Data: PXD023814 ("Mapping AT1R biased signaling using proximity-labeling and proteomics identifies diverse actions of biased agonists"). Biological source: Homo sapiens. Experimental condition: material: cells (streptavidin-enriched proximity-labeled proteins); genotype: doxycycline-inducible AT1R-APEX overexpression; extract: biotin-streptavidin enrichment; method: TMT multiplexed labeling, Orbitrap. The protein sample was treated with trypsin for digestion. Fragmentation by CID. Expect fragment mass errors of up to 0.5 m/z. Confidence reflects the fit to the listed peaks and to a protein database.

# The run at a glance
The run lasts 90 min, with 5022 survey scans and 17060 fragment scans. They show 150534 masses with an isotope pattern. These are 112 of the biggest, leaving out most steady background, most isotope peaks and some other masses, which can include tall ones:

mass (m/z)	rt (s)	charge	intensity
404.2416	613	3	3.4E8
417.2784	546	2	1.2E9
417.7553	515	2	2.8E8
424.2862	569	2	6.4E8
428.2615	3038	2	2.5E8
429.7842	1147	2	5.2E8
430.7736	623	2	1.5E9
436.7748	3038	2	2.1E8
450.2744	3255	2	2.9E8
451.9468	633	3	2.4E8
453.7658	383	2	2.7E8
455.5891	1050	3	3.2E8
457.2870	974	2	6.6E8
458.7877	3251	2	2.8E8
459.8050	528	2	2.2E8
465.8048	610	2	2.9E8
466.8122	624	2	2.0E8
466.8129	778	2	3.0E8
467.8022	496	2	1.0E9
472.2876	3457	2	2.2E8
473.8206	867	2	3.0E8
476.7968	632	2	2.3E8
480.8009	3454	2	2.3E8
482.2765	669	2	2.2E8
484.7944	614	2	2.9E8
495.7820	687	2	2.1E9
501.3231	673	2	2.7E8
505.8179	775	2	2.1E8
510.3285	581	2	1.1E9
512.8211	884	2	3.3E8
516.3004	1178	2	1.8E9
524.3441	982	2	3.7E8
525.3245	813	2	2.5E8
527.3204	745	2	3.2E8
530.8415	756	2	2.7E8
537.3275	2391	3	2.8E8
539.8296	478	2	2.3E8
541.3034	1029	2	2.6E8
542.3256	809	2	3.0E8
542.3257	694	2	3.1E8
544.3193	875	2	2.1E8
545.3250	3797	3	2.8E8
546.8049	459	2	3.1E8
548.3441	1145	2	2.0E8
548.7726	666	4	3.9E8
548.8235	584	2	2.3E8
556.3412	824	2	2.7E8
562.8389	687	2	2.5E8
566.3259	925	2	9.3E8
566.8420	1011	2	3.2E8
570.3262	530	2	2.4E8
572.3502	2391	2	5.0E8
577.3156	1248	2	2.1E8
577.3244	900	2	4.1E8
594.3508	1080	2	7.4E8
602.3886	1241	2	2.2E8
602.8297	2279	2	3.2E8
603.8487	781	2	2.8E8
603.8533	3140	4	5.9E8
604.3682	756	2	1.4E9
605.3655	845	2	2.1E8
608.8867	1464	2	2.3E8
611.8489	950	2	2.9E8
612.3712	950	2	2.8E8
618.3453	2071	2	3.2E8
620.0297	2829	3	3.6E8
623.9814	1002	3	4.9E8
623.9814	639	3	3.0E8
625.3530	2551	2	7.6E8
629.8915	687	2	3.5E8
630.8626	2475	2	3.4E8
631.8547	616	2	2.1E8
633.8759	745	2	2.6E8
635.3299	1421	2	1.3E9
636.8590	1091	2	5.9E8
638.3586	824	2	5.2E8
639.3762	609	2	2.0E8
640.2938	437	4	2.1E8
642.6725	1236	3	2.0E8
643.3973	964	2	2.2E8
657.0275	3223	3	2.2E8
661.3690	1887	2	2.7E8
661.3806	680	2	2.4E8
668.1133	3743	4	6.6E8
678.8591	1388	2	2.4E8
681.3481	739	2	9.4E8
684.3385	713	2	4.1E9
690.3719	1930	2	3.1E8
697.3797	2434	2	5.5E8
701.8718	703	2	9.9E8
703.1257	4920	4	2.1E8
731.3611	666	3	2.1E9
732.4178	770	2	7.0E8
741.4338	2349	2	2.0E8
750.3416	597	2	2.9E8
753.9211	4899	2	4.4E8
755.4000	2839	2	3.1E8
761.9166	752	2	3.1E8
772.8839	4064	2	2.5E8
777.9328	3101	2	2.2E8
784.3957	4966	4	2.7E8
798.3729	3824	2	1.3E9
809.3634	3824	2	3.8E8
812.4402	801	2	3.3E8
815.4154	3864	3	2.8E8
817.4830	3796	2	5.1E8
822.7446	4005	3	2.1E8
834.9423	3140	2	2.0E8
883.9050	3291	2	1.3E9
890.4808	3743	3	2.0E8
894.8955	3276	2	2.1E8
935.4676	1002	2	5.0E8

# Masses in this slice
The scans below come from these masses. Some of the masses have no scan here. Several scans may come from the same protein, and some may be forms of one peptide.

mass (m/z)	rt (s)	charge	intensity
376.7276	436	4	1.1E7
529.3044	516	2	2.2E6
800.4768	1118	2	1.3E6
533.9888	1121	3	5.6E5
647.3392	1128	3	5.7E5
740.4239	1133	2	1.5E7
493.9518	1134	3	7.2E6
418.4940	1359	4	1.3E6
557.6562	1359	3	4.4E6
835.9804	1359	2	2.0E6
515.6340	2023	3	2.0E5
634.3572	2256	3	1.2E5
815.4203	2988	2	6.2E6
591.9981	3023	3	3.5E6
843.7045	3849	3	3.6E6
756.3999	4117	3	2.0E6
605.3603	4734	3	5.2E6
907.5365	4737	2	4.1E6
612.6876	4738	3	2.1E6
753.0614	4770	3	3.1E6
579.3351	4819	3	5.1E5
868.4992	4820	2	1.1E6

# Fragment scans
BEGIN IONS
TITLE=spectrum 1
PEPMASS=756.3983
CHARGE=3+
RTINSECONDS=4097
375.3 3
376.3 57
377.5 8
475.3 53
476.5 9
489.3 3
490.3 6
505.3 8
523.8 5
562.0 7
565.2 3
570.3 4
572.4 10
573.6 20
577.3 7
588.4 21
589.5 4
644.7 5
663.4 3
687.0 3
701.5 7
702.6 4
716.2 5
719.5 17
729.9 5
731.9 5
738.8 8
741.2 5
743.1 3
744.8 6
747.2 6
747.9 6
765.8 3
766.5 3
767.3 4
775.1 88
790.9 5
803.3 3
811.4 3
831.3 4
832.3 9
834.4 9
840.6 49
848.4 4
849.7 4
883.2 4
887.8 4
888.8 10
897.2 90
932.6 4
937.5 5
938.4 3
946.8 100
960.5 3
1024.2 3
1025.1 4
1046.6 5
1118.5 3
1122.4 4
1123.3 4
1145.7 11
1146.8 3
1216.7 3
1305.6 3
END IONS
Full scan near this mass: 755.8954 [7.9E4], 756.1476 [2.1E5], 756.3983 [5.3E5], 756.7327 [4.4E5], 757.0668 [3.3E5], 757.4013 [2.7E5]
Fragment ions: y1 at 376.3; y2 at 475.3; y3 at 588.4; y4 at 719.5; y5 at 848.4; y7^2 at 562.0; b2 at 490.3; b3 at 577.3; b6 at 932.6; b7 at 1046.6; b8 at 1145.7; b8^2 at 573.6; b9 at 1305.6; b11^2 at 775.1; b12^2 at 840.6; b13^2 at 897.2; b14^2 at 946.8; y1 iso1 at 377.5; y2 iso1 at 476.5; y3 iso1 at 589.5; b8 iso1 at 1146.8
Assignment: (tmt)-FLSPEENVC(cam)NEMLVK(tmt)
Confidence in the match: high
Also possible: none in contention

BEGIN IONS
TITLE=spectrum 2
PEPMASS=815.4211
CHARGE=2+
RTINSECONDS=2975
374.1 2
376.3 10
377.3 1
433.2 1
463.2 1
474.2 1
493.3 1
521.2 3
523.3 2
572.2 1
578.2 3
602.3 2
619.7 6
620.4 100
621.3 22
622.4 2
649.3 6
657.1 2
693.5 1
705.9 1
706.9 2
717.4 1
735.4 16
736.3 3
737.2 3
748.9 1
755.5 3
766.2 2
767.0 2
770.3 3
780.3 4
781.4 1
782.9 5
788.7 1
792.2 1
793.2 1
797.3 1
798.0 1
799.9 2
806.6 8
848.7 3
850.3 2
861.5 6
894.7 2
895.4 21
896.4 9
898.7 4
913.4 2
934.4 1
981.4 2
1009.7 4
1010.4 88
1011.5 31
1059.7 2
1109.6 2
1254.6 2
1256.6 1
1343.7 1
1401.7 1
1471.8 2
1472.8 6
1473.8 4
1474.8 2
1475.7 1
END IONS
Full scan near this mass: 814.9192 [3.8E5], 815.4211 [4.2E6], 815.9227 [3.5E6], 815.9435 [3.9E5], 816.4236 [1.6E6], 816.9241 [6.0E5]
Fragment ions: y1 at 376.3; y2 at 523.3; y3 at 620.4; y4 at 735.4; y6 at 981.4; b3 at 521.2; b4 at 578.2; b5 at 649.3; b6 at 780.3; b7 at 895.4; b8 at 1010.4; y3-H2O at 602.3; prec-H2O^2 at 806.6; y1 iso1 at 377.3; y3 iso1 at 621.3; y4 iso1 at 736.3; b6 iso1 at 781.4; b7 iso1 at 896.4; b8 iso1 at 1011.5
Assignment: (tmt)-GSFGAMDDPFK(tmt)
Confidence in the match: high
Also possible: none in contention

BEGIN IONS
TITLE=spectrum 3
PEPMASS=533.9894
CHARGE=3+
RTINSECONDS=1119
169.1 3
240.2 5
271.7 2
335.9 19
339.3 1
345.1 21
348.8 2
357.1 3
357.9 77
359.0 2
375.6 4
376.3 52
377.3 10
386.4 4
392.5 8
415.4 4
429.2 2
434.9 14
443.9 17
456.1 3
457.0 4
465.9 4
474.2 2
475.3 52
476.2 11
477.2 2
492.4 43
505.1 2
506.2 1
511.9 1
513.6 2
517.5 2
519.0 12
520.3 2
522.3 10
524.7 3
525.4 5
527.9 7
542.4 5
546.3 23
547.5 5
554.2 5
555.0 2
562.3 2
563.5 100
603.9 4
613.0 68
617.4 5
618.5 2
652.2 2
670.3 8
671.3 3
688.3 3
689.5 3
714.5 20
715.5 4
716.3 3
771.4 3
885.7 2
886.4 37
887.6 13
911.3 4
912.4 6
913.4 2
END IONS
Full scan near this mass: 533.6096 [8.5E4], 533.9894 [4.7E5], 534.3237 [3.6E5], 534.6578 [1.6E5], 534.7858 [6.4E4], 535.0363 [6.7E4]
Fragment ions: y1 at 376.3; y2 at 475.3; y3 at 546.3; y4 at 617.4; y5 at 714.5; y5^2 at 357.9; y6^2 at 415.4; y7^2 at 465.9; b2 at 429.2; b3 at 542.4; b4 at 670.3; b4^2 at 335.9; b5 at 771.4; b6 at 886.4; b6^2 at 443.9; b7^2 at 492.4; b9^2 at 563.5; b10^2 at 613.0; b3-NH3 at 525.4; b6-H2O^2 at 434.9; b8-H2O^2 at 519.0; y1 iso1 at 377.3; y2 iso1 at 476.2; y4 iso1 at 618.5; b4 iso1 at 671.3; y5 iso1 at 715.5; b6 iso1 at 887.6
Assignment: (tmt)-QALQTDPAAVK(tmt)
Confidence in the match: high
Also possible: none in contention

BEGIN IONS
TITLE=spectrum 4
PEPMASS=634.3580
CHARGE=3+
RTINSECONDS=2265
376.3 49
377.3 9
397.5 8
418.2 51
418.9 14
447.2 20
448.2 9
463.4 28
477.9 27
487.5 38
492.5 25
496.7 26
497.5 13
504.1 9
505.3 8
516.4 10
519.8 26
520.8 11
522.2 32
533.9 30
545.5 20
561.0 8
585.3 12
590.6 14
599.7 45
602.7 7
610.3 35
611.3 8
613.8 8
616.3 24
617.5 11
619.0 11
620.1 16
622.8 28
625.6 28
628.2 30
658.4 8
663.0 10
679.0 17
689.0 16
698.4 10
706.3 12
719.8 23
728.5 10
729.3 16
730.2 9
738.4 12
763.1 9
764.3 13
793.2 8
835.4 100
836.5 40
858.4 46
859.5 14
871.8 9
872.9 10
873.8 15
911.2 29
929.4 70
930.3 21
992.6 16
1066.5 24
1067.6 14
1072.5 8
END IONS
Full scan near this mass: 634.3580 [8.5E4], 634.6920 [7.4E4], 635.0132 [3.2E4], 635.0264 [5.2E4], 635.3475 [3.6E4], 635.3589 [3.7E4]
Fragment ions: y1 at 376.3; y2 at 463.4; y3 at 610.3; y4 at 738.4; y5 at 835.4; y5^2 at 418.2; y7^2 at 522.2; y9^2 at 622.8; y10^2 at 679.0; b4 at 658.4; b5 at 729.3; b6 at 858.4; b7 at 929.4; b8 at 1066.5; b8^2 at 533.9; b11^2 at 719.8; y1 iso1 at 377.3; y3 iso1 at 611.3; b5 iso1 at 730.2; y5 iso1 at 836.5; b6 iso1 at 859.5; b7 iso1 at 930.3; b8 iso1 at 1067.6
Assignment: (tmt)-SLDIAEAHPQFSK(tmt)
Confidence in the match: high
Also possible: none in contention

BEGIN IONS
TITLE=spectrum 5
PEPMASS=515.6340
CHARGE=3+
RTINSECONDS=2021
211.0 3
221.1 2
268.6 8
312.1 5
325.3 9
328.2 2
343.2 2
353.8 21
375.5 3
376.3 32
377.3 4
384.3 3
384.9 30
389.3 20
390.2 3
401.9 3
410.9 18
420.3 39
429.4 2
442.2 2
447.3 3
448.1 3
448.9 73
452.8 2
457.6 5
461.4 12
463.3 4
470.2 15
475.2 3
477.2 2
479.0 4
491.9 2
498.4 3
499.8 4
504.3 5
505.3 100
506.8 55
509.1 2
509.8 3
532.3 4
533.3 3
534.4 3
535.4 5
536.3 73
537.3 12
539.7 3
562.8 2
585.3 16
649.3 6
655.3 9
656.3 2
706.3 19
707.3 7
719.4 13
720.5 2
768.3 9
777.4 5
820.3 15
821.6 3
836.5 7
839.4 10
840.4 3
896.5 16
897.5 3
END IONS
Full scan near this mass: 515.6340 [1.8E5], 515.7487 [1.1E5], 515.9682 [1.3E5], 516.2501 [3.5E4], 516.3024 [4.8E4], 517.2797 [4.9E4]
Fragment ions: y1 at 376.3; y2 at 536.3; y2^2 at 268.6; y3 at 649.3; y3^2 at 325.3; y4 at 706.3; y4^2 at 353.8; y5 at 777.4; y5^2 at 389.3; b5 at 655.3; b5^2 at 328.2; b6 at 768.3; b6^2 at 384.9; b7 at 839.4; b7^2 at 420.3; b8 at 896.5; b8^2 at 448.9; b9^2 at 505.3; b10^2 or y9-H2O^2 at 585.3; y1 iso1 at 377.3; y2 iso1 at 537.3; b5 iso1 at 656.3; y4 iso1 at 707.3; b7 iso1 at 840.4; b8 iso1 at 897.5
Assignment: (tmt)-GAPEAIAGLC(cam)K(tmt)
Confidence in the match: high
Also possible: none in contention

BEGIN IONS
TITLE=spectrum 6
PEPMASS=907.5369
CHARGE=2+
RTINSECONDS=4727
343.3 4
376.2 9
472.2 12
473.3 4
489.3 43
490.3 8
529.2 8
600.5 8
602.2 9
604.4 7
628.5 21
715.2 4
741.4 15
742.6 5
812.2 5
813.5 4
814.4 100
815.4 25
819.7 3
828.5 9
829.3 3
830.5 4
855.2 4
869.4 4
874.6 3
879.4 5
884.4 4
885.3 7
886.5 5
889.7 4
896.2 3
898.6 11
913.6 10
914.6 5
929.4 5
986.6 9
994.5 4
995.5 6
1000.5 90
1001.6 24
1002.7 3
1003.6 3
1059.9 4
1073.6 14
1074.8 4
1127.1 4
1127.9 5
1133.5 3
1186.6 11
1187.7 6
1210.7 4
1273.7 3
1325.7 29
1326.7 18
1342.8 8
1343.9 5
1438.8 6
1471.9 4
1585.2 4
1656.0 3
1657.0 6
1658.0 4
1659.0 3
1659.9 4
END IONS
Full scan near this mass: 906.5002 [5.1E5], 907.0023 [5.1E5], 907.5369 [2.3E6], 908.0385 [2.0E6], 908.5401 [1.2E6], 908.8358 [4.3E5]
Fragment ions: y1 at 376.2; y2 at 489.3; y3 at 604.4; y5 at 814.4; y6 at 929.4; y7 at 986.6; y8 at 1073.6; y9 at 1186.6; y11 at 1342.8; b1 at 343.3; b2 at 472.2; b3 at 529.2; b4 at 628.5; b5 at 741.4; b6 at 828.5; b8 at 1000.5; b10 at 1210.7; b12 at 1438.8; b11 or y11-NH3 at 1325.7; prec-H2O^2 at 898.6; b2 iso1 at 473.3; y2 iso1 at 490.3; y5 iso1 at 815.4; b6 iso1 at 829.3; b8 iso1 at 1001.6; y8 iso1 at 1074.8; y9 iso1 at 1187.7; y11 iso1 at 1343.9
Assignment: (tmt)-IEGVLSGDPLDLK(tmt)
Confidence in the match: high
Also possible: none in contention

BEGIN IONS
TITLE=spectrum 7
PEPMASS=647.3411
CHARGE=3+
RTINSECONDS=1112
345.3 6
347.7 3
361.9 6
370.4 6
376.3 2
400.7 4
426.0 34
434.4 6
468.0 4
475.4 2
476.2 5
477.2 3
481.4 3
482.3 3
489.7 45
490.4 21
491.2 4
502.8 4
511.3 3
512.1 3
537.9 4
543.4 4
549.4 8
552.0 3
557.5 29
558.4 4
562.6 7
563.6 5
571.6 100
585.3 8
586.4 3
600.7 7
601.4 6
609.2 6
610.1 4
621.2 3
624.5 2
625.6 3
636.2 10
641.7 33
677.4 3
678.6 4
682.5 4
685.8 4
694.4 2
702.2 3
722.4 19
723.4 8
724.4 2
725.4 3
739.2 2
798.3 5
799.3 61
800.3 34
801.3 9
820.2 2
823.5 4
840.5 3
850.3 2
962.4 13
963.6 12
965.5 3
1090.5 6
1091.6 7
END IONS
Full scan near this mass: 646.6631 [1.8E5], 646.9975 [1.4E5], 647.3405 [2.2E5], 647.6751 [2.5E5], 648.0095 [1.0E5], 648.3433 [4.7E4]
Fragment ions: y3 at 345.3; y7 at 799.3; y8 at 962.4; y9 at 1090.5; b3 at 585.3; b4 at 722.4; b5^2 at 426.0; b6^2 at 489.7; b7^2 at 571.6; prec-H2O^3 at 641.7; b3 iso1 at 586.4; b4 iso1 at 723.4; y7 iso1 at 800.3
Assignment: (tmt)-VQQHQQYPMPELGR
Confidence in the match: high
Also possible: none in contention

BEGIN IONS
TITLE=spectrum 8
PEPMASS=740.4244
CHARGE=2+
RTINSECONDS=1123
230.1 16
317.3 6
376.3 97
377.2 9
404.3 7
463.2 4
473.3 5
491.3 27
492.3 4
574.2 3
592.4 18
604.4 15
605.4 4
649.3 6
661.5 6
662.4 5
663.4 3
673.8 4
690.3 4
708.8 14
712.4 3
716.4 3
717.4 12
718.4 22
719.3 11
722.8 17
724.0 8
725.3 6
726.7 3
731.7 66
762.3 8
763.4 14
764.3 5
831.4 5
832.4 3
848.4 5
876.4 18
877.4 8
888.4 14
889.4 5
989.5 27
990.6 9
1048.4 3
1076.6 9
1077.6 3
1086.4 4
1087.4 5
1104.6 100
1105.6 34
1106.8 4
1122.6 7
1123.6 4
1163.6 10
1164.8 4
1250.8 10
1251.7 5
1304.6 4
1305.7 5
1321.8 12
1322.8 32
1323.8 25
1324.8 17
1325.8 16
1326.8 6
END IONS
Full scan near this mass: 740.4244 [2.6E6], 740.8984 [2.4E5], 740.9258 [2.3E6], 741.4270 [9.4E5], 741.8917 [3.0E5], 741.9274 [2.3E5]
Fragment ions: y3 at 604.4; y4 at 717.4; y5 at 831.4; y6 at 888.4; y8 at 1076.6; y9 at 1163.6; b1 at 317.3; b2 at 404.3; b4 at 592.4; b5 at 649.3; b6 at 763.4; b7 at 876.4; b9 at 1104.6; b4-H2O at 574.2; b9-NH3 at 1087.4; a3 at 463.2; a7 at 848.4; y1 or a2 at 376.3; b3 or y2 at 491.3; y7 or b8 at 989.5; prec-H2O^2 at 731.7; y3 iso1 at 605.4; b6 iso1 at 764.3; y5 iso1 at 832.4; b7 iso1 at 877.4; y6 iso1 at 889.4; y8 iso1 at 1077.6; b9 iso1 at 1105.6; y9 iso1 at 1164.8
Assignment: (tmt)-SSSTGNLLDK(tmt)
Confidence in the match: high
Also possible: none in contention

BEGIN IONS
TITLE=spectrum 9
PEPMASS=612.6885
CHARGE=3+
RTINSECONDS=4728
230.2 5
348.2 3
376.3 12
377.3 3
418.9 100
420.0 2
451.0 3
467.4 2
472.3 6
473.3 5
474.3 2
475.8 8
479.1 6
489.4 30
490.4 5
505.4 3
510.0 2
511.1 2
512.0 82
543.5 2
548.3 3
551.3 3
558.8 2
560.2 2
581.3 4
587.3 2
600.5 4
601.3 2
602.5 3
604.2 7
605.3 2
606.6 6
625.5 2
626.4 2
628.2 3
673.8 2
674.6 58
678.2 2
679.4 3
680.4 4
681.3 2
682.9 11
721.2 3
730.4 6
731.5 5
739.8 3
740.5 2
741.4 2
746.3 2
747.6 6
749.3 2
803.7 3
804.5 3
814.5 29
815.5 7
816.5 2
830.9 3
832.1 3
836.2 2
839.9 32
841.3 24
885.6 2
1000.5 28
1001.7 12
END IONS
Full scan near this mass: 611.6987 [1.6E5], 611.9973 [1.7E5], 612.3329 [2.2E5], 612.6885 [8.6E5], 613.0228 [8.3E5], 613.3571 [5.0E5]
Relative to scan 6, this peptide measures about 21.98 Da heavier. Shared peaks include that scan's b8, y1 and y2. Moved by the same mass: scan 6's y3 to 626.4.
Fragment ions: y1 at 376.3; y2 at 489.4; y3 at 626.4; y5^2 at 418.9; y8^2 at 548.3; y11^2 at 682.9; y12^2 at 747.6; b7 at 885.6; b8 at 1000.5; b11^2 at 674.6; y1 iso1 at 377.3; y2 iso1 at 490.4
Assignment: (tmt)-IEGVLSGDPLDLK(tmt) with a sodium ion in place of a proton (+21.982 Da); the site is not settled
Confidence in the match: fairly high
Also possible: none in contention

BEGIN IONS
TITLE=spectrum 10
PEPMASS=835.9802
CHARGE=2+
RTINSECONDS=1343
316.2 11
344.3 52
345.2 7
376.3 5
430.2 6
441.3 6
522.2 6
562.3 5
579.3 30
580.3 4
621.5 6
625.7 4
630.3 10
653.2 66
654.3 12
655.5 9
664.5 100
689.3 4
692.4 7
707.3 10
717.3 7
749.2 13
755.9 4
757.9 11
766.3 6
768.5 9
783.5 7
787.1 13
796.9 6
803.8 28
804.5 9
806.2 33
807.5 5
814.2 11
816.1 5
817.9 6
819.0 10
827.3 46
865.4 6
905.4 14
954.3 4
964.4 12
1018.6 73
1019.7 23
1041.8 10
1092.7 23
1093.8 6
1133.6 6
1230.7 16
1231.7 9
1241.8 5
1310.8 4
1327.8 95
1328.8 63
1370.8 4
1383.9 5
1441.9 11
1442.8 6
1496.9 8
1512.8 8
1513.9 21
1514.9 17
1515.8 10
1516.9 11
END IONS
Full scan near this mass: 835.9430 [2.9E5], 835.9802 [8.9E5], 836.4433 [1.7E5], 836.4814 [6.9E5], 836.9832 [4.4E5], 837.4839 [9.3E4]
Fragment ions: y5 at 579.3; y6 at 707.3; y7 at 806.2; y8 at 905.4; y9 at 1018.6; y10 at 1133.6; y11 at 1230.7; y12 at 1327.8; y12^2 at 664.5; b1 at 344.3; b2 at 441.3; b4 at 653.2; b5 at 766.3; b6 at 865.4; b7 at 964.4; b8 at 1092.7; b11 at 1383.9; b12 at 1496.9; y5-NH3 at 562.3; y6-H2O at 689.3; y12-NH3 at 1310.8; a1 at 316.2; b5-NH3 or b12^2 at 749.2; prec-H2O^2 at 827.3; y5 iso1 at 580.3; b4 iso1 at 654.3; y9 iso1 at 1019.7; b8 iso1 at 1093.8; y11 iso1 at 1231.7; y12 iso1 at 1328.8
Assignment: (tmt)-NPPDIVVQPGHIR
Confidence in the match: high
Also possible: none in contention

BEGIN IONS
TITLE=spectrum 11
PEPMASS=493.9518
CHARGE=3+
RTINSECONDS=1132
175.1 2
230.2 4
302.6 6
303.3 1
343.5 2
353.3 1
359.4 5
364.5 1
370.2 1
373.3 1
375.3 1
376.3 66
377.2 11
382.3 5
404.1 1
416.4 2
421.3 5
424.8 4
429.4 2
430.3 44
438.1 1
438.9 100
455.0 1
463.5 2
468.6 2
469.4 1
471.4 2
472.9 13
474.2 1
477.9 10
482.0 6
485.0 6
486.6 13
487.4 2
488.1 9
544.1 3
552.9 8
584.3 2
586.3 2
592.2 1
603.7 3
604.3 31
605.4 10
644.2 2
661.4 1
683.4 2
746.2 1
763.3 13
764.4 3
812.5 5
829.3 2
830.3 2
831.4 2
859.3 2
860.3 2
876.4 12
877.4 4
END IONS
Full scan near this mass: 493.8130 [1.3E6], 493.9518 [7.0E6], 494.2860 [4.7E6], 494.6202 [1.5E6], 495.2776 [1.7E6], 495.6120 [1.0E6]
Same neutral mass as scan 8, at another charge and at about the same time. The peaks in common include that scan's b6, b7 and y3.
Fragment ions: y1 at 376.3; y3 at 604.3; y3^2 at 302.6; y5^2 at 416.4; b6 at 763.3; b6^2 at 382.3; b7 at 876.4; b7^2 at 438.9; b9^2 at 552.9; prec-H2O^3 at 488.1; y1 iso1 at 377.2; y3 iso1 at 605.4; b6 iso1 at 764.4; b7 iso1 at 877.4
Assignment: (tmt)-SSSTGNLLDK(tmt)
Confidence in the match: high
Also possible: none in contention

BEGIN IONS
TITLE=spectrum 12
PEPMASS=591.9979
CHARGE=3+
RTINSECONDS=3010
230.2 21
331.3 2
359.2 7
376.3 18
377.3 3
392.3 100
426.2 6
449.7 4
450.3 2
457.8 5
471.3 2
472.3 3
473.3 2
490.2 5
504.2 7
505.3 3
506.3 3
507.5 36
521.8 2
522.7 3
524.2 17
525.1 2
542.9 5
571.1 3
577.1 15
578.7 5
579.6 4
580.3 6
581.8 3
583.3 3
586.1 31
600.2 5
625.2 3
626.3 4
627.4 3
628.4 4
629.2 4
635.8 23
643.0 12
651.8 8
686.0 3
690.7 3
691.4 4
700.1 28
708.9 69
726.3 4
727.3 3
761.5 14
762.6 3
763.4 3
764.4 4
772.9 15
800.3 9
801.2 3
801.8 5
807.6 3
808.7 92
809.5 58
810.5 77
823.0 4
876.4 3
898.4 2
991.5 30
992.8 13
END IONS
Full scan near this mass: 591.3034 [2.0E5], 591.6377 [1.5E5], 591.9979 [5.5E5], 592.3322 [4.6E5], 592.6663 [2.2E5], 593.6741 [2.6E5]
Fragment ions: y1 at 376.3; y2 at 490.2; y3 at 577.1; y5 at 761.5; y6 at 898.4; y9^2 at 651.8; y10^2 at 708.9; b4 at 763.4; b5 at 876.4; b6^2 at 507.5; b10^2 at 700.1; b3-NH3 at 583.3; a1 at 331.3; b9^2 or y9-H2O^2 at 643.0; prec-H2O^3 at 586.1; y1 iso1 at 377.3; y5 iso1 at 762.6
Assignment: (tmt)-ELQYIDAISNK(tmt) plus a sodium ion in place of a proton (+21.982 Da), site not determined
Confidence in the match: fairly high
Also possible: none in contention

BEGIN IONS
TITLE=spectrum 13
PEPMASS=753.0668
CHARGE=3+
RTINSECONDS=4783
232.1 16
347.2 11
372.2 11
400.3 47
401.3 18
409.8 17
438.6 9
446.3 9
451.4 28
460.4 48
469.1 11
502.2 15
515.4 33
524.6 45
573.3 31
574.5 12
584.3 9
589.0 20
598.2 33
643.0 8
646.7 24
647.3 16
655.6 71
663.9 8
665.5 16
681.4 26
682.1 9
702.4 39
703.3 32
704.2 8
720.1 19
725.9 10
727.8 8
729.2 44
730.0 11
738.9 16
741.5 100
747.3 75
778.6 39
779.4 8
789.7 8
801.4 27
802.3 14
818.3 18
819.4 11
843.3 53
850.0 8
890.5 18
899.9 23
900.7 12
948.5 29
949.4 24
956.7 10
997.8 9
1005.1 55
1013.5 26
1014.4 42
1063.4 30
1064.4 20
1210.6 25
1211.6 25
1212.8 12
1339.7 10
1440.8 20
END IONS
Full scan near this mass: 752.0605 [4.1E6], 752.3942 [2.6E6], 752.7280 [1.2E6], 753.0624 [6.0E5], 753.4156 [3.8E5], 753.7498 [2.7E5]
Fragment ions: y2 at 232.1; y3 at 347.2; y5 at 573.3; y6 at 702.4; y7 at 801.4; y8 at 948.5; y9 at 1063.4; y10 at 1210.6; b2 at 400.3; b5 at 681.4; b6^2 at 409.8; b8^2 at 524.6; b9^2 at 598.2; b10^2 at 655.6; b11^2 at 729.2; b12^2 at 778.6; b13^2 at 843.3; b14^2 at 899.9; b16^2 at 1013.5; b9-H2O^2 at 589.0; b14-H2O^2 at 890.5; b7^2 or y4 at 460.4; prec-H2O^3 at 747.3; b2 iso1 at 401.3; y5 iso1 at 574.5; y7 iso1 at 802.3; y9 iso1 at 1064.4
Assignment: (tmt)-GLPPSHTQFDFVELLDGR
Confidence in the match: high
Also possible: none in contention

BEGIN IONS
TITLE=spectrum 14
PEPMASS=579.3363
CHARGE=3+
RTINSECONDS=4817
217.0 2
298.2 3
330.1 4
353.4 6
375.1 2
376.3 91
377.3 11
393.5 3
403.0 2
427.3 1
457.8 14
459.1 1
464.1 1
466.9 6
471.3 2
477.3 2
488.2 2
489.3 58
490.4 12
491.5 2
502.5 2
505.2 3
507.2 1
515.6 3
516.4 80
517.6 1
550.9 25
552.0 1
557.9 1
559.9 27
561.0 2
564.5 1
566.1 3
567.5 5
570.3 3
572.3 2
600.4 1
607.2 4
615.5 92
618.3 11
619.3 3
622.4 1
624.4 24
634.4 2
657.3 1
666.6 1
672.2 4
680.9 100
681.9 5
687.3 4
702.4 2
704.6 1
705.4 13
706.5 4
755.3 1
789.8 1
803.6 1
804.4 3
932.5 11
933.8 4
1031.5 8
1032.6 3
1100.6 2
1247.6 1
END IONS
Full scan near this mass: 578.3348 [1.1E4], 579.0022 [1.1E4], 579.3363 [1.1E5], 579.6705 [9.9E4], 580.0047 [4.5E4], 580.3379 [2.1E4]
Fragment ions: y1 at 376.3; y2 at 489.3; y3 at 618.3; y4 at 705.4; y4^2 at 353.4; y5 at 804.4; y5^2 at 403.0; b4 at 702.4; b6 at 932.5; b6^2 at 466.9; b7 at 1031.5; b7^2 at 516.4; b8^2 at 559.9; b9 at 1247.6; b9^2 at 624.4; b10^2 at 680.9; y2-H2O at 471.3; y4-H2O at 687.3; b6-H2O^2 at 457.8; b8-H2O at 1100.6; b8-H2O^2 at 550.9; b9-H2O^2 at 615.5; y1 iso1 at 377.3; y2 iso1 at 490.4; y3 iso1 at 619.3; y4 iso1 at 706.5; b7 iso1 at 1032.6
Assignment: (tmt)-LDLMTEVSELK(tmt)
Confidence in the match: high
Also possible: none in contention

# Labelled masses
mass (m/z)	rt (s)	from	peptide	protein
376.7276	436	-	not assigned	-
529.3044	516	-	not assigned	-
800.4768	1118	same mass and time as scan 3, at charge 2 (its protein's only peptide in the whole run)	(tmt)-QALQTDPAAVK(tmt)	MYO9B (rests on one peptide)
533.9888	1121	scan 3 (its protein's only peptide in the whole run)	(tmt)-QALQTDPAAVK(tmt)	MYO9B (rests on one peptide)
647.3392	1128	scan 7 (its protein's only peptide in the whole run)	(tmt)-VQQHQQYPMPELGR	GARRE1 (rests on one peptide)
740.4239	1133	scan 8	(tmt)-SSSTGNLLDK(tmt)	BAIAP2
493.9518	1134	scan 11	(tmt)-SSSTGNLLDK(tmt)	BAIAP2
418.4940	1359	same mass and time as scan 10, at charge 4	(tmt)-NPPDIVVQPGHIR	MPZL1
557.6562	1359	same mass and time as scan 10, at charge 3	(tmt)-NPPDIVVQPGHIR	MPZL1
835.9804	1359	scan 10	(tmt)-NPPDIVVQPGHIR	MPZL1
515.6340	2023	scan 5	(tmt)-GAPEAIAGLC(cam)K(tmt)	ATP13A3
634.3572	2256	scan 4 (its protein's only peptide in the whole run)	(tmt)-SLDIAEAHPQFSK(tmt)	BRSK2 (rests on one peptide)
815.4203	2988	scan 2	(tmt)-GSFGAMDDPFK(tmt)	EPS15L1
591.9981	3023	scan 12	(tmt)-ELQYIDAISNK(tmt) with a sodium ion in place of a proton (+21.982 Da); the site is not settled	BAIAP2
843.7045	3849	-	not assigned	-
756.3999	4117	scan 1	(tmt)-FLSPEENVC(cam)NEMLVK(tmt)	ATP13A3
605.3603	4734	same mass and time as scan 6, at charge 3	(tmt)-IEGVLSGDPLDLK(tmt)	ATP13A3
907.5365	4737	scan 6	(tmt)-IEGVLSGDPLDLK(tmt)	ATP13A3
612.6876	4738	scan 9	(tmt)-IEGVLSGDPLDLK(tmt) and a sodium ion in place of a proton (+21.982 Da), position not fixed by the fragments	ATP13A3
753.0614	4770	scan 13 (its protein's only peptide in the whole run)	(tmt)-GLPPSHTQFDFVELLDGR	TENM4 (rests on one peptide)
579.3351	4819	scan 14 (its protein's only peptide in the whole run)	(tmt)-LDLMTEVSELK(tmt)	PPFIBP2 (rests on one peptide)
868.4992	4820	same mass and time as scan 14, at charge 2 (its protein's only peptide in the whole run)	(tmt)-LDLMTEVSELK(tmt)	PPFIBP2 (rests on one peptide)

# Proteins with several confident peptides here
- Scans 1, 5, 6 and 9: 3 peptides of Polyamine-transporting ATPase 13A3 (ATP13A3, Q9H7F0). These scans cover residues 521-535, 551-563 and 653-663 of its 1226 residues.
- Scans 8, 11 and 12: 2 peptides of BAR/IMD domain-containing adapter protein 2 (BAIAP2, Q9UQB8). These scans cover residues 161-171 and 452-461 of its 552 residues.